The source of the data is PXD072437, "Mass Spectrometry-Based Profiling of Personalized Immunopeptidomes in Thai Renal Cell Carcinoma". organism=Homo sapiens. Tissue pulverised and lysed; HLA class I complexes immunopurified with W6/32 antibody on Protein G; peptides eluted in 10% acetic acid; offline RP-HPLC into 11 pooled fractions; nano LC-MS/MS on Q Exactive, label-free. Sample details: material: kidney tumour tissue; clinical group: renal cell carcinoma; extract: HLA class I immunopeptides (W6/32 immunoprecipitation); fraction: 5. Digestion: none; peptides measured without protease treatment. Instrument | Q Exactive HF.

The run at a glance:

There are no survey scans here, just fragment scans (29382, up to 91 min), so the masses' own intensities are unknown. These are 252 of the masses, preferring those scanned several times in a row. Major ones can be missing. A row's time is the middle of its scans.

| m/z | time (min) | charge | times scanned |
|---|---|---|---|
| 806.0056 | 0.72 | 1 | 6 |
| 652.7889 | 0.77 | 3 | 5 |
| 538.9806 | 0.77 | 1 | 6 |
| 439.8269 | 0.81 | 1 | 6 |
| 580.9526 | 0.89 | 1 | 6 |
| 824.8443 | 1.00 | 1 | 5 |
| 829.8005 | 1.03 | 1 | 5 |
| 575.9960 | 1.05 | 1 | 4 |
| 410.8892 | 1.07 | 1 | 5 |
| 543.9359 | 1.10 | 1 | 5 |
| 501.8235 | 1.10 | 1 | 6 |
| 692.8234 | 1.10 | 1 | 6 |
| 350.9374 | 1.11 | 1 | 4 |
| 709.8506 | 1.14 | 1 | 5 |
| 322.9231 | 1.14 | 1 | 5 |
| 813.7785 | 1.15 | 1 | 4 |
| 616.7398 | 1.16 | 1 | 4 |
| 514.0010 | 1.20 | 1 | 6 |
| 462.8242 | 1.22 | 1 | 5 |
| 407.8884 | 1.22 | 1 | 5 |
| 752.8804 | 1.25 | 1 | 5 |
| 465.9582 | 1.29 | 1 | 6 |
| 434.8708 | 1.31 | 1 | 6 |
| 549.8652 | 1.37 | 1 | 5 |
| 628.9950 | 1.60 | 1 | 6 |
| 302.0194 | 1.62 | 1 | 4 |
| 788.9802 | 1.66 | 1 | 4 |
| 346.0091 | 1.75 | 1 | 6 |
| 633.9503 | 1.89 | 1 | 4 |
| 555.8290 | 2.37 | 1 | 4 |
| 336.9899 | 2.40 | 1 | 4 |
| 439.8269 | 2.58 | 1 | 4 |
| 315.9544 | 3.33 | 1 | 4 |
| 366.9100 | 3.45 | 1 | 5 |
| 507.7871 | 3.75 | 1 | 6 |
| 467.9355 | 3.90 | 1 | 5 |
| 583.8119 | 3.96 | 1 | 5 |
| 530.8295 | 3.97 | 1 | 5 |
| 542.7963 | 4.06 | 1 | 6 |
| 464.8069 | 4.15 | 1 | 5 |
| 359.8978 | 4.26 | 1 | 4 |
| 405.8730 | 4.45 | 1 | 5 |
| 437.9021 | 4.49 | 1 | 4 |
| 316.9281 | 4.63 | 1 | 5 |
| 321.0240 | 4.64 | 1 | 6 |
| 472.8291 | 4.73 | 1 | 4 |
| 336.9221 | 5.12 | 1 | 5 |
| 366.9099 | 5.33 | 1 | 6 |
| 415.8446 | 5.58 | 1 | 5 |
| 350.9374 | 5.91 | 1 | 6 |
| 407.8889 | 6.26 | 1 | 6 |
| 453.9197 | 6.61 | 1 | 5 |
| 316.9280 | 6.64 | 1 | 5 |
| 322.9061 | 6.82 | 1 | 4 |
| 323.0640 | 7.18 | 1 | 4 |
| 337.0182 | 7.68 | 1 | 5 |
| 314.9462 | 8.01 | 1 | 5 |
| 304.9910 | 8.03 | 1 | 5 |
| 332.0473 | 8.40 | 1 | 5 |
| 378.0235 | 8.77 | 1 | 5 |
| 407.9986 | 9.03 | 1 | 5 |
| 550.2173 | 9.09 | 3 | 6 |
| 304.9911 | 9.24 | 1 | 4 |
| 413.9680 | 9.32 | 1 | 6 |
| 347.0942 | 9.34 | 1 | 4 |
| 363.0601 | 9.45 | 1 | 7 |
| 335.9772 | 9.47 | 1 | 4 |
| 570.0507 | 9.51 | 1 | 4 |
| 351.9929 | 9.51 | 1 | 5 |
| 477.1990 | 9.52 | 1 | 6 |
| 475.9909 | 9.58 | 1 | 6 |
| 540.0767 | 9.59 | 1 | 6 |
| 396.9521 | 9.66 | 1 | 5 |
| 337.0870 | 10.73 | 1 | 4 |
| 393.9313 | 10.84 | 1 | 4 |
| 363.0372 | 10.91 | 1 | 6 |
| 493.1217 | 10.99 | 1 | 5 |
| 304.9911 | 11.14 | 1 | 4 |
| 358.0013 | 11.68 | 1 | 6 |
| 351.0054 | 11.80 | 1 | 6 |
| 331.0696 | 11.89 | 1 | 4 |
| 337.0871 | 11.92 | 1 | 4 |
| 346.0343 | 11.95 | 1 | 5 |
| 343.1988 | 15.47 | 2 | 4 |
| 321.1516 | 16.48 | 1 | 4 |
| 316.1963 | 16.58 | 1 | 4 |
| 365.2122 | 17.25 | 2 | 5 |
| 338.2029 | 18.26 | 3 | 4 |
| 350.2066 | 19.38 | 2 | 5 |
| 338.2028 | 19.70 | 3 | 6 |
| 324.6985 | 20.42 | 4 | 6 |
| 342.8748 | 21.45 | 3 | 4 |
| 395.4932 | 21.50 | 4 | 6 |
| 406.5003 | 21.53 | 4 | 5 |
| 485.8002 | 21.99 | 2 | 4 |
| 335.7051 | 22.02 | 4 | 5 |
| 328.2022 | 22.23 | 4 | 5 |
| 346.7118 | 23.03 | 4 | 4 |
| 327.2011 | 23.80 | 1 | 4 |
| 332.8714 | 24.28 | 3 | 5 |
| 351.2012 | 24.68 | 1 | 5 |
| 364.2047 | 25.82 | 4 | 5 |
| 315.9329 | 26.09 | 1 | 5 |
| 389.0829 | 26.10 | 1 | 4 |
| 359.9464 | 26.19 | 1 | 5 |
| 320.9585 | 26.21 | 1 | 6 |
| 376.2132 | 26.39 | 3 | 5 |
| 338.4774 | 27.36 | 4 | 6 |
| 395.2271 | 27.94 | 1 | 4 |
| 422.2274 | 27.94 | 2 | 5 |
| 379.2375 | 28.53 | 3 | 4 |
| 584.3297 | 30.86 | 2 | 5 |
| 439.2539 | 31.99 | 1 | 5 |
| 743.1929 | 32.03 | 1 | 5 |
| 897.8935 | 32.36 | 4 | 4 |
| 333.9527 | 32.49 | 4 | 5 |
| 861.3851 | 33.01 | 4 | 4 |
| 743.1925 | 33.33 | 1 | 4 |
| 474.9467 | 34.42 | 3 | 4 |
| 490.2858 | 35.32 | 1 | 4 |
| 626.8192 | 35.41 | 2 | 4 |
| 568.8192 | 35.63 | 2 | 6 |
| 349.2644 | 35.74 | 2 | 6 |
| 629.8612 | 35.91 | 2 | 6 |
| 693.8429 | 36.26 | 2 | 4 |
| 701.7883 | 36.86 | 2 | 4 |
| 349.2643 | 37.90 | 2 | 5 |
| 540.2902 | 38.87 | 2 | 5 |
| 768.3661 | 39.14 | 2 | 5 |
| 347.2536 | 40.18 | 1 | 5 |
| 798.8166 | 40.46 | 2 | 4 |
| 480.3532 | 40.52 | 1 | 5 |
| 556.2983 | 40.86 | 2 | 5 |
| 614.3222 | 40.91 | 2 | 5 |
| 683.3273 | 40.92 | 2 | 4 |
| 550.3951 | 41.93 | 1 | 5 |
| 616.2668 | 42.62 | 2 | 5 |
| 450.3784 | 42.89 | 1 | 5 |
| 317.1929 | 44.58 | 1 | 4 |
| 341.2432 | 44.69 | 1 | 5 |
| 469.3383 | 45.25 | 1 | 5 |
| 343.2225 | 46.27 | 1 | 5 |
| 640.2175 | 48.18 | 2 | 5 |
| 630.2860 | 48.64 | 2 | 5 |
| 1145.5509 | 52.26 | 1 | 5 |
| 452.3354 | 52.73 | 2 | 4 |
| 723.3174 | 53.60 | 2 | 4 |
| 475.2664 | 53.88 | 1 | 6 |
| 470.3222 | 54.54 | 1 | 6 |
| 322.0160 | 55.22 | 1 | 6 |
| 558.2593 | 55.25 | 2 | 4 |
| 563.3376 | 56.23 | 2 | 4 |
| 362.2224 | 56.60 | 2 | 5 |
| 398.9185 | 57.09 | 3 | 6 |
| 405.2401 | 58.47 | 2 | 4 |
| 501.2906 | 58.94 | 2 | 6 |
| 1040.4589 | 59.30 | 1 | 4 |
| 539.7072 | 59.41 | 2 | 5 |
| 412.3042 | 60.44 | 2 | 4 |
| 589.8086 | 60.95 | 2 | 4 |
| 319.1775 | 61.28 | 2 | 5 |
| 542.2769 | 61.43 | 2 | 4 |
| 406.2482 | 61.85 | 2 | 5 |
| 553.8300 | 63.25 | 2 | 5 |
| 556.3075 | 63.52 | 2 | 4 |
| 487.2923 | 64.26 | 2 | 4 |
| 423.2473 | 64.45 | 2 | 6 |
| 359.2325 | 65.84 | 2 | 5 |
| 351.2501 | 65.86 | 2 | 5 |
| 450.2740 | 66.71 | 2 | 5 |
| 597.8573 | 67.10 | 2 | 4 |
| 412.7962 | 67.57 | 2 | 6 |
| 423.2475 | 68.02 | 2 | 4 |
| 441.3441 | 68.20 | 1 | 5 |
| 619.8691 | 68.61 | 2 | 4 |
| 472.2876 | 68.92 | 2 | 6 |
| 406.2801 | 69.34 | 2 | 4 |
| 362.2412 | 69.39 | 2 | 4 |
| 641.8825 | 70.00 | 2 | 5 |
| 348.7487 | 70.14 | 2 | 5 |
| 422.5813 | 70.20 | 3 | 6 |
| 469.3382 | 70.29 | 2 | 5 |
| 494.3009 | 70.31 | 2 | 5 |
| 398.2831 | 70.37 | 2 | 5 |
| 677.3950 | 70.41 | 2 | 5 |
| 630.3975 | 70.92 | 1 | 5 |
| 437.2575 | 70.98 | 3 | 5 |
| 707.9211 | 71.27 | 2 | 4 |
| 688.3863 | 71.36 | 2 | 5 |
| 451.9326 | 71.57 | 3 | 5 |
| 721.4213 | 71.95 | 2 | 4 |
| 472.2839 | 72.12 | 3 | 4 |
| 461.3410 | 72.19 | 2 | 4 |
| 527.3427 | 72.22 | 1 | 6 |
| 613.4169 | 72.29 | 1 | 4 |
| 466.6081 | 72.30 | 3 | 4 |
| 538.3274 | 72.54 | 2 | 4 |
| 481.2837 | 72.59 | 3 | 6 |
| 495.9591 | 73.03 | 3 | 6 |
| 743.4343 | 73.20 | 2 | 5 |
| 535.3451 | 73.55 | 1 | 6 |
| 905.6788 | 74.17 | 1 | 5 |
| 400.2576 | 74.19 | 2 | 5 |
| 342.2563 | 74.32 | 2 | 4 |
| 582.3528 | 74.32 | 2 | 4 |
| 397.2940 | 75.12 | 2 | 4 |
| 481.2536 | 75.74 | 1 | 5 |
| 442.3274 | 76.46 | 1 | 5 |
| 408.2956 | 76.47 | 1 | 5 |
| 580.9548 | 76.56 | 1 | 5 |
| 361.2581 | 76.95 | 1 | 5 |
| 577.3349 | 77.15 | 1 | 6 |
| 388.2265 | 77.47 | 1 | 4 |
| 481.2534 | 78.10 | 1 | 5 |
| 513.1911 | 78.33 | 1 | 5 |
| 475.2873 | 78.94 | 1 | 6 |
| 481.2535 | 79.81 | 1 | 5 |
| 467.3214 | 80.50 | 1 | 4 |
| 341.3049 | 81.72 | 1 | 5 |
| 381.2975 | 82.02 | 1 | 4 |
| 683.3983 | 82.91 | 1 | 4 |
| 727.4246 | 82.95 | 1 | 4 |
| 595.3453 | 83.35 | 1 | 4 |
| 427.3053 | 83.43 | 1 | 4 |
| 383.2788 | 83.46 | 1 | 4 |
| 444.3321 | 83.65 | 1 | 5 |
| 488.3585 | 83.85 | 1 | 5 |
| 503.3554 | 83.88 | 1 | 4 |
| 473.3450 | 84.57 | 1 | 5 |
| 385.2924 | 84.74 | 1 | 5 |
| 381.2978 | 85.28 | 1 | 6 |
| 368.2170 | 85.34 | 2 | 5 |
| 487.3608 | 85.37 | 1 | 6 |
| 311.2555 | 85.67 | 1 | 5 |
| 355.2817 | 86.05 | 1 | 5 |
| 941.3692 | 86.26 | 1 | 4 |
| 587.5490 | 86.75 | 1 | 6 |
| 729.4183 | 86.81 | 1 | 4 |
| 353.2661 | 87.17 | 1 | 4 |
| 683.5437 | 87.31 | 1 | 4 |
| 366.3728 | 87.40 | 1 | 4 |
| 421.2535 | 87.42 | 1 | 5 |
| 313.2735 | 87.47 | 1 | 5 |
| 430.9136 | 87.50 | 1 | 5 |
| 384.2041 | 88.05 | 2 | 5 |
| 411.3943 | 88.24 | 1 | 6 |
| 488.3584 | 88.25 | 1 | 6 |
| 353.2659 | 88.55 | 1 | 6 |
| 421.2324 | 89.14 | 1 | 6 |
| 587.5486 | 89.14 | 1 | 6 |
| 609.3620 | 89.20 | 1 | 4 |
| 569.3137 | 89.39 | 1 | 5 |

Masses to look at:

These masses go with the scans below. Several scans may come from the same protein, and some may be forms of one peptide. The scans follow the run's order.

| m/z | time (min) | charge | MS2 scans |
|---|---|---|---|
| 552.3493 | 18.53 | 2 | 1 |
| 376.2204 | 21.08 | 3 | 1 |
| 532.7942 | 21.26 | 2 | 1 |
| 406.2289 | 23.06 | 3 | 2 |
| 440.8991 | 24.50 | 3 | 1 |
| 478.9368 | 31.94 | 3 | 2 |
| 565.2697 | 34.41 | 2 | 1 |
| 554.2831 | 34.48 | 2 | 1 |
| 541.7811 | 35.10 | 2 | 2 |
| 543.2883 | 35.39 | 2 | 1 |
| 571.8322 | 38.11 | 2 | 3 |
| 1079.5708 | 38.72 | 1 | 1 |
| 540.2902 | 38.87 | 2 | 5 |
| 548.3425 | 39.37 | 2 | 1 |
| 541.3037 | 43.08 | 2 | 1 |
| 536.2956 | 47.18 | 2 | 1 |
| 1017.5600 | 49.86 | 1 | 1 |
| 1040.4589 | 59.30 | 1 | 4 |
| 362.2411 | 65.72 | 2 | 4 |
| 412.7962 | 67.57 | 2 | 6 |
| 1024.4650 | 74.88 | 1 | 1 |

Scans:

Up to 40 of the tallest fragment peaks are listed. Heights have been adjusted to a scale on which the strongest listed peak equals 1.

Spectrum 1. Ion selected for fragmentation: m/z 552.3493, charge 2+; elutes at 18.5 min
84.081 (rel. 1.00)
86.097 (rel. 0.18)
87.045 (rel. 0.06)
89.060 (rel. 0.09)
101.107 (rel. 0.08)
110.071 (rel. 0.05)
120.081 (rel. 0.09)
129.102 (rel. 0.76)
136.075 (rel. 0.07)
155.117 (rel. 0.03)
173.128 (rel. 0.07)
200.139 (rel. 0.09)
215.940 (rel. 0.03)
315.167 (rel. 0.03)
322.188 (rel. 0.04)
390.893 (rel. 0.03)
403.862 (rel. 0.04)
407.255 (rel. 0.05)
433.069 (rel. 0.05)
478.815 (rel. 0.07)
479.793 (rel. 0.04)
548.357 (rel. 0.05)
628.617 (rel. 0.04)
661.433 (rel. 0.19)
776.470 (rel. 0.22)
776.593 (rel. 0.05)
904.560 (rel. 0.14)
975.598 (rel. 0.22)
Plausible peptides:
* KAKDLILRF (prob. 80%)
* KAKDIIRFL (prob. 20%)
More than one sequence is compatible with the scan.
From: Serine/threonine-protein kinase 38 (STK38, Q15208) (or a close relative), if the peptide is right
Identified fragments (first sequence): 84.081 -> immonium K-NH3; 86.097 -> immonium L/I; 101.107 -> a1; 120.081 -> immonium F; 200.139 -> b2; 315.167 -> AKD internal; 322.188 -> y2; 479.793 -> y8-NH3^2; 548.357 -> y4; 661.433 -> y5; 776.470 -> y6; 904.560 -> y7; 975.598 -> y8

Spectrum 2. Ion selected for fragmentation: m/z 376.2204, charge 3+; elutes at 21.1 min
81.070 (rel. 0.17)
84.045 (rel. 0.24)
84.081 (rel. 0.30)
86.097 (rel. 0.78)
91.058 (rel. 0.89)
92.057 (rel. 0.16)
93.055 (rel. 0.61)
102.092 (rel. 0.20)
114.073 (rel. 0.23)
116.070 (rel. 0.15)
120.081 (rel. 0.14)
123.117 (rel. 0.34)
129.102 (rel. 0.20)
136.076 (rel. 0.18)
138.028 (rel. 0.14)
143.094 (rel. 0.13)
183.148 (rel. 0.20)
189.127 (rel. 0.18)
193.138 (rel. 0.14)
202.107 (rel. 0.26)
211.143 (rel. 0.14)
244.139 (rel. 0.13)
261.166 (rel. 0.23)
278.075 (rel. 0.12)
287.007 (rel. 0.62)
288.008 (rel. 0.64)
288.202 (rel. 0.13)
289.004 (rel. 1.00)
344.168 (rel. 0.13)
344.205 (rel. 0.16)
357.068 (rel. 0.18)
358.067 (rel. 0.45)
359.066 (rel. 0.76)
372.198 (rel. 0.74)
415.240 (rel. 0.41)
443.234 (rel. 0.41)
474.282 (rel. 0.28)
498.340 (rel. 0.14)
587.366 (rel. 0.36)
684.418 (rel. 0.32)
Plausible peptides:
* RSQAPLLRW (prob. 99%)
From: Heme oxygenase 1 (HMOX1, P09601)
Identified fragments: 84.045 -> immonium Q-NH3; 86.097 -> immonium L/I; 244.139 -> b2; 344.168 -> y2-NH3; 344.205 -> a3; 372.198 -> b3; 415.240 -> a4; 443.234 -> b4; 474.282 -> y3; 587.366 -> y4; 684.418 -> y5

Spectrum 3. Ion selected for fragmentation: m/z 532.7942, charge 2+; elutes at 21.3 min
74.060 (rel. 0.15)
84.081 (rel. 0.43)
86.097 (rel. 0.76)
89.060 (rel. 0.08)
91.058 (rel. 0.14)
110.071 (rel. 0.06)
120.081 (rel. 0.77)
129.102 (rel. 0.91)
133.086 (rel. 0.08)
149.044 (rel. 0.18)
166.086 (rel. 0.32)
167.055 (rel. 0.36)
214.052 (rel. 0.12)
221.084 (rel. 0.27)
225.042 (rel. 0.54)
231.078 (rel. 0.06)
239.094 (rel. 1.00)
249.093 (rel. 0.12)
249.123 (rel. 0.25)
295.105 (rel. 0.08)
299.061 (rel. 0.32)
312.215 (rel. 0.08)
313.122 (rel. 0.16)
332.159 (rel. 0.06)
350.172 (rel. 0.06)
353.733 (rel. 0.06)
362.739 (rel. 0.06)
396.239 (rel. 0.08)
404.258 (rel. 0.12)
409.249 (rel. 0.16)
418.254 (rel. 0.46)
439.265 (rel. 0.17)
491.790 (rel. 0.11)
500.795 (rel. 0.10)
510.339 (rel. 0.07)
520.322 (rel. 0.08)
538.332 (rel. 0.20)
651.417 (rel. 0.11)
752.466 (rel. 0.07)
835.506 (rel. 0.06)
Plausible peptides:
* (pyro)-QAKKVITM(ox)F (prob. 99%)
From: X-ray repair cross-complementing protein 5 (XRCC5, P13010)
Identified fragments: 74.060 -> immonium T; 84.081 -> immonium K-NH3; 86.097 -> immonium L/I; 120.081 -> immonium F; 166.086 -> y1; 249.123 -> y2-CH4SO; 313.122 -> y2; 350.172 -> y3-CH4SO; 439.265 -> b4; 500.795 -> precursor-CH4SO^2; 510.339 -> a5; 520.322 -> b5-H2O; 538.332 -> b5; 651.417 -> b6; 752.466 -> b7; 835.506 -> b8-CH4SO

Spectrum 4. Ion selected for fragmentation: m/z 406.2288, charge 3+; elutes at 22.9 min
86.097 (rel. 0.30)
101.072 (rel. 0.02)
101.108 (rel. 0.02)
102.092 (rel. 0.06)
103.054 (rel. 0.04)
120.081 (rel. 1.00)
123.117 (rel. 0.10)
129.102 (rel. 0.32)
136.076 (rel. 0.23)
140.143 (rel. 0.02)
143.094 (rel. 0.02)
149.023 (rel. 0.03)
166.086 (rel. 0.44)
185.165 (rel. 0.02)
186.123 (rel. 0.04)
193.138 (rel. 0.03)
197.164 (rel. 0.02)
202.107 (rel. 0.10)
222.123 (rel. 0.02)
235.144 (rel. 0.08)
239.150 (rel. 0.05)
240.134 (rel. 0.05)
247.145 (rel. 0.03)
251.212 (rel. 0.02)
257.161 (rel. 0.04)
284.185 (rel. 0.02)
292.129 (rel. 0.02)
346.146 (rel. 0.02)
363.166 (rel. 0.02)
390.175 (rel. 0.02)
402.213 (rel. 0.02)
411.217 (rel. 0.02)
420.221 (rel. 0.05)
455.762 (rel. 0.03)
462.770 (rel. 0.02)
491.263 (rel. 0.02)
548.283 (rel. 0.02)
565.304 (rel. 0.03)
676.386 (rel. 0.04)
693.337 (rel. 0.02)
Plausible peptides:
* KQYAGKYVLF (prob. 99%)
From: Glutathione peroxidase 3 (GPX3, P22352)
Identified fragments: 86.097 -> immonium L/I; 101.072 -> immonium Q; 101.108 -> a1; 120.081 -> b2-H2O^2; 136.076 -> immonium Y; 166.086 -> y1; 186.123 -> GK internal; 239.150 -> b2-H2O; 240.134 -> b2-NH3; 257.161 -> b2; 292.129 -> QY internal; 363.166 -> QYA internal; 402.213 -> b3-H2O; 411.217 -> b7-H2O^2; 420.221 -> b3; 491.263 -> b4; 548.283 -> b5; 676.386 -> b6

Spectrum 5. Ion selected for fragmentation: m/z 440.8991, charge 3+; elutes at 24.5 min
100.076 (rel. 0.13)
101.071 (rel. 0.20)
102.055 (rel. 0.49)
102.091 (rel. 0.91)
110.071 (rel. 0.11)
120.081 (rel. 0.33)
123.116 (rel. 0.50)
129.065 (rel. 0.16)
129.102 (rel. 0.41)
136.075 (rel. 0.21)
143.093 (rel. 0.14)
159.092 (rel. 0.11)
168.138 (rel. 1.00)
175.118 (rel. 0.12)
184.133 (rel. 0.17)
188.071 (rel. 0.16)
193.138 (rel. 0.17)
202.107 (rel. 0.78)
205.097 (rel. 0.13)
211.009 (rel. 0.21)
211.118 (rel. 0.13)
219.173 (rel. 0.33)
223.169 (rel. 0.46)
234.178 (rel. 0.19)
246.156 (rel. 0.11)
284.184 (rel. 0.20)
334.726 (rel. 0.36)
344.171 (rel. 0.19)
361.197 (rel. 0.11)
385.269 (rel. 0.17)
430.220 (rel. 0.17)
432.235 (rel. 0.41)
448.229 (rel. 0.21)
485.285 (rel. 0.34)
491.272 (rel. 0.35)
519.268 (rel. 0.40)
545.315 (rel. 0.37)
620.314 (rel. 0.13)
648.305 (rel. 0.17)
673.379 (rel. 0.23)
Plausible peptides:
* RGFSAEQIARW (prob. 99%)
From: Dolichyl-diphosphooligosaccharide--protein glycosyltransferase subunit MAGT1 (MAGT1, Q9H0U3)
Identified fragments: 101.071 -> immonium Q; 102.055 -> immonium E; 120.081 -> immonium F; 159.092 -> immonium W; 205.097 -> y1; 344.171 -> b3-NH3; 361.197 -> b3; 430.220 -> b4-H2O; 432.235 -> y3; 448.229 -> b4; 491.272 -> a5; 519.268 -> b5; 545.315 -> y4; 620.314 -> a6; 648.305 -> b6; 673.379 -> y5

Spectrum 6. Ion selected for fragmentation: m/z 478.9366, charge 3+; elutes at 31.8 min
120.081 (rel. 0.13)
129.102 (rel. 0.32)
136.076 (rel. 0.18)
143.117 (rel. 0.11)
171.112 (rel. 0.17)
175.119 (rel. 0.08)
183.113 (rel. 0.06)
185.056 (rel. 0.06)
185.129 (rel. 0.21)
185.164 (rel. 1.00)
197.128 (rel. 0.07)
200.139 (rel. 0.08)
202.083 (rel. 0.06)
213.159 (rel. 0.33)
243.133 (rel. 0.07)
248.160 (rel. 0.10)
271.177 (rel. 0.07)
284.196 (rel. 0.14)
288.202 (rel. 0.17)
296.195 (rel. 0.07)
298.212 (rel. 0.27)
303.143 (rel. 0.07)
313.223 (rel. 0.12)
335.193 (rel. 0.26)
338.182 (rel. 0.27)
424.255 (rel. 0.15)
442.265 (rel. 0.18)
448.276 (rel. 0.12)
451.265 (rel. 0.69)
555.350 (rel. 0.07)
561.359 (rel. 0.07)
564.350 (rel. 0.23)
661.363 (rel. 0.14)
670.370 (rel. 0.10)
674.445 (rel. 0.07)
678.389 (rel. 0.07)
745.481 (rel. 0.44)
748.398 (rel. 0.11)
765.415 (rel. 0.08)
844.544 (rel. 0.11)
Plausible peptides:
* KALELDSNLYRI (prob. 99%)
From: Myosin-9 (MYH9, P35579)
Identified fragments: 136.076 -> immonium Y; 183.113 -> b2-NH3; 200.139 -> b2; 271.177 -> y2-NH3; 288.202 -> y2; 296.195 -> b3-NH3; 313.223 -> b3; 424.255 -> b4-H2O; 442.265 -> b4; 451.265 -> y3; 555.350 -> b5; 564.350 -> y4; 661.363 -> y5-NH3; 670.370 -> b6; 678.389 -> y5; 748.398 -> y6-NH3; 765.415 -> y6

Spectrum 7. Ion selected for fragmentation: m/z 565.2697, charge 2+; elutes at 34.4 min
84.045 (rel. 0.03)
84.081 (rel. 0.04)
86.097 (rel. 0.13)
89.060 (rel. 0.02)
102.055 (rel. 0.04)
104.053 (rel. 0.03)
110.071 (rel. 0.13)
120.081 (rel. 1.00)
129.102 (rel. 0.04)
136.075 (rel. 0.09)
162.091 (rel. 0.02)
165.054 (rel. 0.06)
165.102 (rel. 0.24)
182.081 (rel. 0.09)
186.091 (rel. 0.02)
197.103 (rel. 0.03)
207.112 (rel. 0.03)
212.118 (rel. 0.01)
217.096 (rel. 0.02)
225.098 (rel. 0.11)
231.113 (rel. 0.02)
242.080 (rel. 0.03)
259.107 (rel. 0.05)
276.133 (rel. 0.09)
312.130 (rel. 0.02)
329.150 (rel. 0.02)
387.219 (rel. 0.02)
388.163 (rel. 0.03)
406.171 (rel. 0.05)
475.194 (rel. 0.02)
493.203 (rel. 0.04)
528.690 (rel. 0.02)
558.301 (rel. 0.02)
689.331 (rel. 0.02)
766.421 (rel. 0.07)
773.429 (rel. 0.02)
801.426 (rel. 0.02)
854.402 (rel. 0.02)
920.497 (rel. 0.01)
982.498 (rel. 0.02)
Plausible peptides:
* FQFTLSHSY (prob. 99%)
From: PIH1 domain-containing protein 2 (PIH1D2, Q8WWB5)
Identified fragments: 84.045 -> immonium Q-NH3; 86.097 -> immonium L/I; 110.071 -> immonium H; 120.081 -> immonium F; 136.075 -> immonium Y; 182.081 -> y1; 197.103 -> SH-CO internal; 225.098 -> SH internal; 259.107 -> b2-NH3; 276.133 -> b2; 312.130 -> SHS internal; 388.163 -> y3-H2O; 406.171 -> y3; 475.194 -> y4-H2O; 493.203 -> y4; 854.402 -> y7

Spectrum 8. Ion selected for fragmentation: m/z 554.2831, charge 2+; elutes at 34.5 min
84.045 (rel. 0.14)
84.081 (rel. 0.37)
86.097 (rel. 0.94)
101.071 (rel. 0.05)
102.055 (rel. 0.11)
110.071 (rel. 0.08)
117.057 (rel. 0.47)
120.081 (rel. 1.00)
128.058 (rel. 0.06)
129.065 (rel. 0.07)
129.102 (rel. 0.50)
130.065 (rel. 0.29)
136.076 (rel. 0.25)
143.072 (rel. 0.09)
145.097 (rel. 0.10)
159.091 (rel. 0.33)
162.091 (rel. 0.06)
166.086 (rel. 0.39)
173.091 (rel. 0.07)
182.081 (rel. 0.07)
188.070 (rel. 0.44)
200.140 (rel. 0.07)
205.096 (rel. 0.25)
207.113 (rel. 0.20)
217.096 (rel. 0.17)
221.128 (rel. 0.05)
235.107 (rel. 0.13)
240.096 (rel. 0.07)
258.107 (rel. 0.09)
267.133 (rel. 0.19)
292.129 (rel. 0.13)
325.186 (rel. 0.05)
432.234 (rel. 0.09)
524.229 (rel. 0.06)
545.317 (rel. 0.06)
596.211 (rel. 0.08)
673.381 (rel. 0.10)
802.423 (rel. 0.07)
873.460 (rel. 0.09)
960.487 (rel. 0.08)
Relative to scan 5, the neutral mass is about 213.12 Da lighter. The peaks in common include that scan's y1, y3, y4 and y5. Shifted by that mass: scan 5's b4 to 235.107 (b2 here).
Plausible peptides:
* FSAEQIARW (prob. 99%)
From: Dolichyl-diphosphooligosaccharide--protein glycosyltransferase subunit MAGT1 (MAGT1, Q9H0U3)
Identified fragments: 84.045 -> immonium E-H2O; 86.097 -> immonium L/I; 101.071 -> immonium Q; 102.055 -> immonium E; 120.081 -> immonium F; 159.091 -> immonium W; 205.096 -> y1; 207.113 -> a2; 217.096 -> b2-H2O; 235.107 -> b2; 240.096 -> EQ-H2O internal; 258.107 -> EQ internal; 432.234 -> y3; 545.317 -> y4; 673.381 -> y5; 802.423 -> y6; 873.460 -> y7; 960.487 -> y8

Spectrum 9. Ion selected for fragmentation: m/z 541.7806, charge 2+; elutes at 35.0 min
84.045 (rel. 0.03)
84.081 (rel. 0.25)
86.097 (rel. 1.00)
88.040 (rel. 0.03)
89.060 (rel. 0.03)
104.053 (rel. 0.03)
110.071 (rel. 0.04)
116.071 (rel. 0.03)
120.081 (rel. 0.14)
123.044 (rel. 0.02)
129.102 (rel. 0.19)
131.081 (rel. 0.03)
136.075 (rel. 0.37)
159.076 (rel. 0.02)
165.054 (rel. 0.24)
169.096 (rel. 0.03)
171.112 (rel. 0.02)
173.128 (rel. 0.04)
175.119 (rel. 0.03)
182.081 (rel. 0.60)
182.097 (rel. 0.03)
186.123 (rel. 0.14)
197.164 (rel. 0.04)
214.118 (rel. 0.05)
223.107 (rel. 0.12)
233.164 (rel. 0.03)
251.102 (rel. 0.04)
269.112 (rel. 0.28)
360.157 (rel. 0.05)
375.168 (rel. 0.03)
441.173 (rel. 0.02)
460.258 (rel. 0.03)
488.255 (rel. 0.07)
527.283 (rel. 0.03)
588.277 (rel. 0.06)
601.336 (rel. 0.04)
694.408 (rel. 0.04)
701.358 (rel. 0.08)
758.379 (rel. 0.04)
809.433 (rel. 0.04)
Plausible peptides:
* NVKMDILSY (prob. 99%)
From: Glutathione peroxidase 3 (GPX3, P22352)
Identified fragments: 84.081 -> immonium K-NH3; 86.097 -> immonium L/I; 88.040 -> immonium D; 104.053 -> immonium M; 136.075 -> immonium Y; 182.081 -> y1; 186.123 -> a2; 214.118 -> b2; 251.102 -> y2-H2O; 269.112 -> y2; 360.157 -> MDI internal; 375.168 -> KMD internal; 488.255 -> KMDI internal; 588.277 -> b5; 701.358 -> b6

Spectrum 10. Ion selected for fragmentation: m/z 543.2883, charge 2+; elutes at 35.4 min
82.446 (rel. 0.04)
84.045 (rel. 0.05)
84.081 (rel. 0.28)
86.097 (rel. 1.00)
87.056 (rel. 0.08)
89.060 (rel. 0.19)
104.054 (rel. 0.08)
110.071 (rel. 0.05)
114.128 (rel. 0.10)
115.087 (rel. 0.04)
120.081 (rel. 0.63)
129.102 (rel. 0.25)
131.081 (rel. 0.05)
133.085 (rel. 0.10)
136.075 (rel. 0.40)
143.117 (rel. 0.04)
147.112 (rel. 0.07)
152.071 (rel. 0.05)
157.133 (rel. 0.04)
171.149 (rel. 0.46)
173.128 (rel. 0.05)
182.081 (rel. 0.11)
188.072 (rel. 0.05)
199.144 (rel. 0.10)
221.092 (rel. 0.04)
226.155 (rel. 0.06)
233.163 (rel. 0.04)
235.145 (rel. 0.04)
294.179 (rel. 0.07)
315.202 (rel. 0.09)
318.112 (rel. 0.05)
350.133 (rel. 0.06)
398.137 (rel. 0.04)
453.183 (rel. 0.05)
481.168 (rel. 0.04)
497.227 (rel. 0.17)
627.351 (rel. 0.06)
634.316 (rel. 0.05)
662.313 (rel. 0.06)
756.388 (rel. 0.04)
Plausible peptides:
* VVMEGYLFK (prob. 98%)
From: Arf-GAP with coiled-coil, ANK repeat and PH domain-containing protein 3 (ACAP3, Q96P50)
Identified fragments: 84.045 -> immonium E-H2O; 84.081 -> immonium K-NH3; 86.097 -> immonium L/I; 104.054 -> immonium M; 120.081 -> immonium F; 129.102 -> y1-H2O; 136.075 -> immonium Y; 147.112 -> y1; 171.149 -> a2; 199.144 -> b2; 221.092 -> GY internal; 294.179 -> y2; 318.112 -> MEG internal; 350.133 -> EGY internal; 627.351 -> y5; 756.388 -> y6

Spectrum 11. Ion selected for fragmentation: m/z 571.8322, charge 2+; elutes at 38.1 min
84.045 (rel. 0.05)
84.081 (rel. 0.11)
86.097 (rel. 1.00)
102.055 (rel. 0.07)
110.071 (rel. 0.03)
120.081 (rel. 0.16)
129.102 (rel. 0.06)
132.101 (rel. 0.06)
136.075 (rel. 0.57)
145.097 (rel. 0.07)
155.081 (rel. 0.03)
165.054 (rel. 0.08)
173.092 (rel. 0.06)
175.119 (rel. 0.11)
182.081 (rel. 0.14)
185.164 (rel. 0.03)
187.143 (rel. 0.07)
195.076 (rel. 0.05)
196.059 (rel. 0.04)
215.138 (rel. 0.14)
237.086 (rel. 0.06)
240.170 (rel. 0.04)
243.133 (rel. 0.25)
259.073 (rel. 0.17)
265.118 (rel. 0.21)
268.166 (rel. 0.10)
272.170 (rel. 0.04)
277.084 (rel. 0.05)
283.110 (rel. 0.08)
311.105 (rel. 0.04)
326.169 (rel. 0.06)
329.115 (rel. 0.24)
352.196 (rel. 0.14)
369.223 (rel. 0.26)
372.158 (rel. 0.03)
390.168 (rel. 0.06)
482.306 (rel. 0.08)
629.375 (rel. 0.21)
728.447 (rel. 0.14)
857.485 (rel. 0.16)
Plausible peptides:
* ATIEVFLPPR (prob. 99%)
From: NEDD8 ultimate buster 1 (NUB1, Q9Y5A7)
Identified fragments: 84.045 -> immonium E-H2O; 86.097 -> immonium L/I; 102.055 -> immonium E; 120.081 -> immonium F; 145.097 -> a2; 155.081 -> b2-H2O; 173.092 -> b2; 175.119 -> y1; 187.143 -> TI-CO internal; 215.138 -> TI internal; 243.133 -> IE internal; 268.166 -> b3-H2O; 272.170 -> y2; 352.196 -> y3-NH3; 369.223 -> y3; 482.306 -> y4; 629.375 -> y5; 728.447 -> y6; 857.485 -> y7

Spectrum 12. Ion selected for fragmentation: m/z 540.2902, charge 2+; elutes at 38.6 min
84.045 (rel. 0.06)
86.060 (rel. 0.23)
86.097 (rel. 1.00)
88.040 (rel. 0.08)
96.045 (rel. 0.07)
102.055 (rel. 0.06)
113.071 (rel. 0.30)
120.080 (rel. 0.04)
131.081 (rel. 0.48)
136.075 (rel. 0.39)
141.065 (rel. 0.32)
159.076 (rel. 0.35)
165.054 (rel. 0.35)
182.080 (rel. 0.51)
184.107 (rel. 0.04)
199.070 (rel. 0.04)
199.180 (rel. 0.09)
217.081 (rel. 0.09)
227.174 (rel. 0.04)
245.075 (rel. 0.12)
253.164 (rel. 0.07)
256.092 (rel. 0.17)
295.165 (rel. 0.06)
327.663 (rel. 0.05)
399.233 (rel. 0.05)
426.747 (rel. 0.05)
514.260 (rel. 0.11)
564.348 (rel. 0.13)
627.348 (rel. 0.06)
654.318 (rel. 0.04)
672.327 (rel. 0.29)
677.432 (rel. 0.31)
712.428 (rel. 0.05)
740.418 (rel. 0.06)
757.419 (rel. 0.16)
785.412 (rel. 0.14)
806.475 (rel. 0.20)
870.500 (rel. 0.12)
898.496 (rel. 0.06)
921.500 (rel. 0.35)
Plausible peptides:
* GTDELRLLY (prob. 99%)
From: Ribosomal biogenesis protein LAS1L (LAS1L, Q9Y4W2)
Identified fragments: 84.045 -> immonium E-H2O; 86.097 -> immonium L/I; 88.040 -> immonium D; 102.055 -> immonium E; 131.081 -> a2; 136.075 -> immonium Y; 141.065 -> b2-H2O; 159.076 -> b2; 182.080 -> y1; 199.070 -> TD-H2O internal; 199.180 -> LL-CO internal; 217.081 -> TD internal; 227.174 -> LL internal; 245.075 -> DE internal; 256.092 -> b3-H2O; 295.165 -> y2; 327.663 -> b6-H2O^2; 399.233 -> ELR internal; 514.260 -> DELR internal; 564.348 -> y4; 654.318 -> b6-H2O; 672.327 -> b6; 677.432 -> y5; 757.419 -> a7; 785.412 -> b7; 806.475 -> y6; 870.500 -> a8; 898.496 -> b8; 921.500 -> y7

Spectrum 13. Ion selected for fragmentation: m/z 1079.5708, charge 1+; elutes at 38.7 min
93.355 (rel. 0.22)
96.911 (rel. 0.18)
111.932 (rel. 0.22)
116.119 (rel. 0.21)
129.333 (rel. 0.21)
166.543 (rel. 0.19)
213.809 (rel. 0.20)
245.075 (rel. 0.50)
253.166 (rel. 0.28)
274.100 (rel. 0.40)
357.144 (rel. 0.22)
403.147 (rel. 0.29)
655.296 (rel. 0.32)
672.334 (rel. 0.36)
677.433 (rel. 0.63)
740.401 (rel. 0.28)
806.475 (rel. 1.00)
The same neutral mass as scan 12, at another charge and at about the same time. The peaks in common include that scan's b6, y5 and y6.
Plausible peptides:
* GTDELRLLY (prob. 90%)
From: Ribosomal biogenesis protein LAS1L (LAS1L, Q9Y4W2)
Identified fragments: 245.075 -> DE internal; 274.100 -> b3; 403.147 -> b4; 655.296 -> b6-NH3; 672.334 -> b6; 677.433 -> y5; 806.475 -> y6

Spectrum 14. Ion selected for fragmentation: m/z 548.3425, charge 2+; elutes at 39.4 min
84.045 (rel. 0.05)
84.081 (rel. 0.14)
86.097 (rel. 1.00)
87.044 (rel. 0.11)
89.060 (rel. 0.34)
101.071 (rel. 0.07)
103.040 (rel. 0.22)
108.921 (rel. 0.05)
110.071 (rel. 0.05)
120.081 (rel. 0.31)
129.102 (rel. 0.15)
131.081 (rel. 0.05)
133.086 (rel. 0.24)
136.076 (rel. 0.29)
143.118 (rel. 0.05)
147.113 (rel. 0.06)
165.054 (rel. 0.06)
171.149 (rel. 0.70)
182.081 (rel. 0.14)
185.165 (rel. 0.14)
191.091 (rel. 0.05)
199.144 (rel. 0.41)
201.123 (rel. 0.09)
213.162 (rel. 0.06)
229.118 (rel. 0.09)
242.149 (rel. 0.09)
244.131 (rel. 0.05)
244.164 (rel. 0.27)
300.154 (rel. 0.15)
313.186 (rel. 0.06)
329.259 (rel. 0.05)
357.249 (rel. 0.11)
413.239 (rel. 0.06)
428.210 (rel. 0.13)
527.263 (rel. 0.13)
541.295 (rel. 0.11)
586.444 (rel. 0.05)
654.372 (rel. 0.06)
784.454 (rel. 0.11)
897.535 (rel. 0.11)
Plausible peptides:
* VVLDALQLPK (prob. 99%)
From: F-box/LRR-repeat protein 18 (FBXL18, Q96ME1)
Identified fragments: 84.045 -> immonium Q-NH3; 84.081 -> immonium K-NH3; 86.097 -> immonium L/I; 101.071 -> immonium Q; 129.102 -> y1-H2O; 147.113 -> y1; 171.149 -> a2; 199.144 -> b2; 201.123 -> LD-CO internal; 229.118 -> LD internal; 242.149 -> LQ internal; 244.164 -> y2; 300.154 -> LDA internal; 313.186 -> ALQ internal; 357.249 -> y3; 413.239 -> LDAL internal; 428.210 -> DALQ internal; 784.454 -> y7; 897.535 -> y8

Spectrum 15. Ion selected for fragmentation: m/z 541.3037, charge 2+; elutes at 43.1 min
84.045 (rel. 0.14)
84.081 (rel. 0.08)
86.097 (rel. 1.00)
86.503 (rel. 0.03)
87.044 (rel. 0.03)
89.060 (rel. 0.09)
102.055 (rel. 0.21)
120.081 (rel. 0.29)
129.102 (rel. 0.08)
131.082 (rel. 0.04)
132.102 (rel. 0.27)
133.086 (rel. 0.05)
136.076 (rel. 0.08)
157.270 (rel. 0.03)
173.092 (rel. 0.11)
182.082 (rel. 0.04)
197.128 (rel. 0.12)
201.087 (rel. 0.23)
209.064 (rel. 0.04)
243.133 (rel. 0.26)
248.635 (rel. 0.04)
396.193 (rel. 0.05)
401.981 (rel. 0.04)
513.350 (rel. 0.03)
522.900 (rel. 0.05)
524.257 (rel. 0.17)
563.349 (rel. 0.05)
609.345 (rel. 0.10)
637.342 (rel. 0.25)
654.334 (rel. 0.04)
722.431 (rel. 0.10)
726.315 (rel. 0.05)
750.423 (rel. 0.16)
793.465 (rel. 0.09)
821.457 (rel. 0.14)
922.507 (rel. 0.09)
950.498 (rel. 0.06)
Plausible peptides:
* (pyro)-QQRQLIAEL (prob. 99%)
From: Dystrobrevin alpha (DTNA, Q9Y4J8) (or a close relative)
Identified fragments: 84.045 -> a1; 86.097 -> immonium L/I; 102.055 -> immonium E; 132.102 -> y1; 173.092 -> AE-CO internal; 201.087 -> AE internal; 243.133 -> y2-H2O; 396.193 -> b3; 524.257 -> b4; 609.345 -> a5; 637.342 -> b5; 722.431 -> a6; 750.423 -> b6; 793.465 -> a7; 821.457 -> b7; 922.507 -> a8; 950.498 -> b8

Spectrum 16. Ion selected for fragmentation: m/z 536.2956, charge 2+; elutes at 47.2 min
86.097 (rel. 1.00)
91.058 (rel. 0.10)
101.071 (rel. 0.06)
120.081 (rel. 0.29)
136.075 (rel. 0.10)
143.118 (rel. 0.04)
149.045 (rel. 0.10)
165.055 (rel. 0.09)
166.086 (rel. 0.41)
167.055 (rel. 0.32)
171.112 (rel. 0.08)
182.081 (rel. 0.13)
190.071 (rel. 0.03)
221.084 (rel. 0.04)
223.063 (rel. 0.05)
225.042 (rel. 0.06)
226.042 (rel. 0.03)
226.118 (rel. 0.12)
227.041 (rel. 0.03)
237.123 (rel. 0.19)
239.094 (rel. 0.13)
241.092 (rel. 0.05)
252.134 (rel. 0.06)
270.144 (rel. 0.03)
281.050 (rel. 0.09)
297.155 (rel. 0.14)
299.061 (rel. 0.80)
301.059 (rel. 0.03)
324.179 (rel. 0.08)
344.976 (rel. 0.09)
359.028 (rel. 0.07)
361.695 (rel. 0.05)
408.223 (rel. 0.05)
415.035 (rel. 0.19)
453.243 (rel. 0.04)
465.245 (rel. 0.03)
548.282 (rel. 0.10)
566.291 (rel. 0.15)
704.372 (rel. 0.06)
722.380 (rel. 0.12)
Plausible peptides:
* PQAPATVGLAF (prob. 99%)
From: Elongin-B (ELOB, Q15370)
Identified fragments: 86.097 -> immonium L/I; 101.071 -> immonium Q; 120.081 -> immonium F; 143.118 -> GL-CO internal; 166.086 -> y1; 171.112 -> GL internal; 226.118 -> b2; 237.123 -> y2; 252.134 -> PAT-H2O internal; 270.144 -> PAT internal; 297.155 -> b3; 465.245 -> b5; 548.282 -> b6-H2O; 566.291 -> b6; 704.372 -> b8-H2O; 722.380 -> b8

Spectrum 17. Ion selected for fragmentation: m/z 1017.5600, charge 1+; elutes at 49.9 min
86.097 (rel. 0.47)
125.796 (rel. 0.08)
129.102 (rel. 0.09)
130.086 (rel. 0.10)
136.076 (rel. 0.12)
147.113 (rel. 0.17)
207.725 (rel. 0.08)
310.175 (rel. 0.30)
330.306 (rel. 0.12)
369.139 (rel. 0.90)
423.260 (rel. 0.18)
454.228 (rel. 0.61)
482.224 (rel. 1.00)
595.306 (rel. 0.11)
Plausible peptides:
* (pyro)-QAADILLYK (prob. 99%)
From: Tryptophan--tRNA ligase, mitochondrial (WARS2, Q9UGM6)
Identified fragments: 86.097 -> immonium L/I; 129.102 -> y1-H2O; 136.076 -> immonium Y; 147.113 -> y1; 310.175 -> y2; 369.139 -> b4; 423.260 -> y3; 454.228 -> a5; 482.224 -> b5; 595.306 -> b6

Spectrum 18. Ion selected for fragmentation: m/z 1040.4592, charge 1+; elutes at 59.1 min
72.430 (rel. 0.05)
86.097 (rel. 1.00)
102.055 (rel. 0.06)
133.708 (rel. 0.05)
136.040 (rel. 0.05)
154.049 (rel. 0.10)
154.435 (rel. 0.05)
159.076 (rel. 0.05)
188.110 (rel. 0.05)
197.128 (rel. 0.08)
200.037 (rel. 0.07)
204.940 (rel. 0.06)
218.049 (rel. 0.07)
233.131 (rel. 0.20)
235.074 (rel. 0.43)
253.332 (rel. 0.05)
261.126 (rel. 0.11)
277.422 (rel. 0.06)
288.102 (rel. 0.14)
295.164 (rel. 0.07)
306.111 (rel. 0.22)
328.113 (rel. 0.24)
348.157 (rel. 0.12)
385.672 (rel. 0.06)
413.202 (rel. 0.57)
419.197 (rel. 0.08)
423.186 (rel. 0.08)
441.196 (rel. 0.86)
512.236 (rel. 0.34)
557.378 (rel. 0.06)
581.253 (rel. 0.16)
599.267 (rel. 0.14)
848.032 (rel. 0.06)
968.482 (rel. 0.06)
Plausible peptides:
* (pyro)-QSEIASM(ox)LY (prob. 99%)
From: KN motif and ankyrin repeat domain-containing protein 2 (KANK2, Q63ZY3)
Identified fragments: 86.097 -> immonium L/I; 102.055 -> immonium E; 159.076 -> AS internal; 233.131 -> M(ox)L-CO internal; 235.074 -> SM(ox) internal; 261.126 -> M(ox)L internal; 288.102 -> ASM(ox)-H2O internal; 295.164 -> y2; 306.111 -> ASM(ox) internal; 328.113 -> b3; 348.157 -> SM(ox)L internal; 413.202 -> a4; 419.197 -> IASM(ox) internal; 423.186 -> b4-H2O; 441.196 -> b4; 512.236 -> b5; 581.253 -> b6-H2O; 599.267 -> b6

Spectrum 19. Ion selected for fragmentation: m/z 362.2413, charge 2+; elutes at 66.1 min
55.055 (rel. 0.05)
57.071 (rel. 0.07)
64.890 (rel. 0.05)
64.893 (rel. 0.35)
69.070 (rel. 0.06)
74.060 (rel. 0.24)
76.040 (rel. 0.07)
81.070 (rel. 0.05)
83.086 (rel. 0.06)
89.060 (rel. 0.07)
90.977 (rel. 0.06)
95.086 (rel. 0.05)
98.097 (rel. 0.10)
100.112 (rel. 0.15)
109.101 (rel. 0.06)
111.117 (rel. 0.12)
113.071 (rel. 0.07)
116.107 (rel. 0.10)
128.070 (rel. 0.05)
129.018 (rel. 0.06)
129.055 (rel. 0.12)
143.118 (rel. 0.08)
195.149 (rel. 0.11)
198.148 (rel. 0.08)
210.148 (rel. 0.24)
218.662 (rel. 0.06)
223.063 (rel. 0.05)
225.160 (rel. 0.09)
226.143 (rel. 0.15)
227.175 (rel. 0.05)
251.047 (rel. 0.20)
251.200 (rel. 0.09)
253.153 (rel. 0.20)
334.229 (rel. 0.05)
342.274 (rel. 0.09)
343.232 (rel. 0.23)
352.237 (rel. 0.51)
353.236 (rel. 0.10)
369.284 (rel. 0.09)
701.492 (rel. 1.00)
Plausible peptides: no confident match

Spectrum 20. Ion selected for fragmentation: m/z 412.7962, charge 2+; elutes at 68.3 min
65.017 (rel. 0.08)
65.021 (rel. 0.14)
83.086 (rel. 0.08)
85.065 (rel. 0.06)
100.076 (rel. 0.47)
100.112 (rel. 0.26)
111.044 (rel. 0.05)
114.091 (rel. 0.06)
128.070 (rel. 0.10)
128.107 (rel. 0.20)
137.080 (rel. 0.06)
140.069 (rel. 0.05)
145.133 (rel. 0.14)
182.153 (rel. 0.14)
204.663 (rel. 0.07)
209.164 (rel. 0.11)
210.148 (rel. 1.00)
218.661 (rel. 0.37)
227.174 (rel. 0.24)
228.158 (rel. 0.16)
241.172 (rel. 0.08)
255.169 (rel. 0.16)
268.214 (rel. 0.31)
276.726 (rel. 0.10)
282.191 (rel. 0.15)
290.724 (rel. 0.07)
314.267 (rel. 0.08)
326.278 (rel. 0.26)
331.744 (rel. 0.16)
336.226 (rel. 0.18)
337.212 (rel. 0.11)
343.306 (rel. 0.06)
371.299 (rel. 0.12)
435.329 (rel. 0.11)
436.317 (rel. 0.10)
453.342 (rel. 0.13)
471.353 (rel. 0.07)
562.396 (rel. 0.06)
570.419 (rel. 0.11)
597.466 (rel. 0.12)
Plausible peptides: unassigned

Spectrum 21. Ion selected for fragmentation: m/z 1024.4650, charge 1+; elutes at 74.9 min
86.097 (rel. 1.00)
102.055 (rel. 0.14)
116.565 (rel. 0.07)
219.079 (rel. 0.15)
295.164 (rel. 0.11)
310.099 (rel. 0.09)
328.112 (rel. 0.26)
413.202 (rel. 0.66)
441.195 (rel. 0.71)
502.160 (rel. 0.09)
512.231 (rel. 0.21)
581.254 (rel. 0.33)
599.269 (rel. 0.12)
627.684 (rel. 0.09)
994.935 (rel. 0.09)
Relative to scan 18, the neutral mass is about 15.99 Da lighter. Recurring here: that scan's b3, b4, b5, b6 and y2.
Plausible peptides:
* (pyro)-QSEIASMLY (prob. 99%)
From: KN motif and ankyrin repeat domain-containing protein 2 (KANK2, Q63ZY3)
Identified fragments: 86.097 -> immonium L/I; 102.055 -> immonium E; 219.079 -> SM internal; 295.164 -> y2; 328.112 -> b3; 413.202 -> a4; 441.195 -> b4; 512.231 -> b5; 581.254 -> b6-H2O; 599.269 -> b6

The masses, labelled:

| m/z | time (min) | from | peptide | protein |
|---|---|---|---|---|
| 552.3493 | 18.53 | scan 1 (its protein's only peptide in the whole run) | KAKDLILRF (uncertain) | STK38 (or a close relative), if the peptide is right (rests on one peptide) |
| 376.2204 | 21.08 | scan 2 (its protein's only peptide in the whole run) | RSQAPLLRW | HMOX1 (rests on one peptide) |
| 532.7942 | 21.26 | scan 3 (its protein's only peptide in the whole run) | (pyro)-QAKKVITM(ox)F | XRCC5 (rests on one peptide) |
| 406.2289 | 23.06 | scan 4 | KQYAGKYVLF | GPX3 |
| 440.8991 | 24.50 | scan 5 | RGFSAEQIARW | MAGT1 |
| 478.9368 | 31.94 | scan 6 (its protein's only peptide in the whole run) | KALELDSNLYRI | MYH9 (rests on one peptide) |
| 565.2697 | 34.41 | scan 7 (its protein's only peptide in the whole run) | FQFTLSHSY | PIH1D2 (rests on one peptide) |
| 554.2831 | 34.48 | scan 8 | FSAEQIARW | MAGT1 |
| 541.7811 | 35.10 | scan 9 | NVKMDILSY | GPX3 |
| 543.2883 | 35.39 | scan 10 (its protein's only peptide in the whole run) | VVMEGYLFK | ACAP3 (rests on one peptide) |
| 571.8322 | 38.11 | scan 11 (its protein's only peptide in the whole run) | ATIEVFLPPR | NUB1 (rests on one peptide) |
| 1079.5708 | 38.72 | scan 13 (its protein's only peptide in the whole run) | GTDELRLLY | LAS1L (rests on one peptide) |
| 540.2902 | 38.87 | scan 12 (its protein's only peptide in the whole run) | GTDELRLLY | LAS1L (rests on one peptide) |
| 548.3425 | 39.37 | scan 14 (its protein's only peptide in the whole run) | VVLDALQLPK | FBXL18 (rests on one peptide) |
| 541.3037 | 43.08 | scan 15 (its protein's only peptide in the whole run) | (pyro)-QQRQLIAEL | DTNA (or a close relative) (rests on one peptide) |
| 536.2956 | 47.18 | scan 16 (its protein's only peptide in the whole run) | PQAPATVGLAF | ELOB (rests on one peptide) |
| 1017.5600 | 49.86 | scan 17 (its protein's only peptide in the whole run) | (pyro)-QAADILLYK | WARS2 (rests on one peptide) |
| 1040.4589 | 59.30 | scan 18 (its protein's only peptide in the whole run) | (pyro)-QSEIASM(ox)LY | KANK2 (rests on one peptide) |
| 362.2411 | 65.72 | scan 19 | unknown | - |
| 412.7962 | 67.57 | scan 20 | unknown | - |
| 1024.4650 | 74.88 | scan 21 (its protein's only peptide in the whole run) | (pyro)-QSEIASMLY | KANK2 (rests on one peptide) |

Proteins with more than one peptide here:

- Scans 4 and 9: 2 peptides of Glutathione peroxidase 3 (GPX3, P22352). These scans cover residues 57-66 and 206-214 of its 226 residues.
- Scans 5 and 8: 2 peptides of Dolichyl-diphosphooligosaccharide--protein glycosyltransferase subunit MAGT1 (MAGT1, Q9H0U3). These scans cover residues 159-169 of its 335 residues.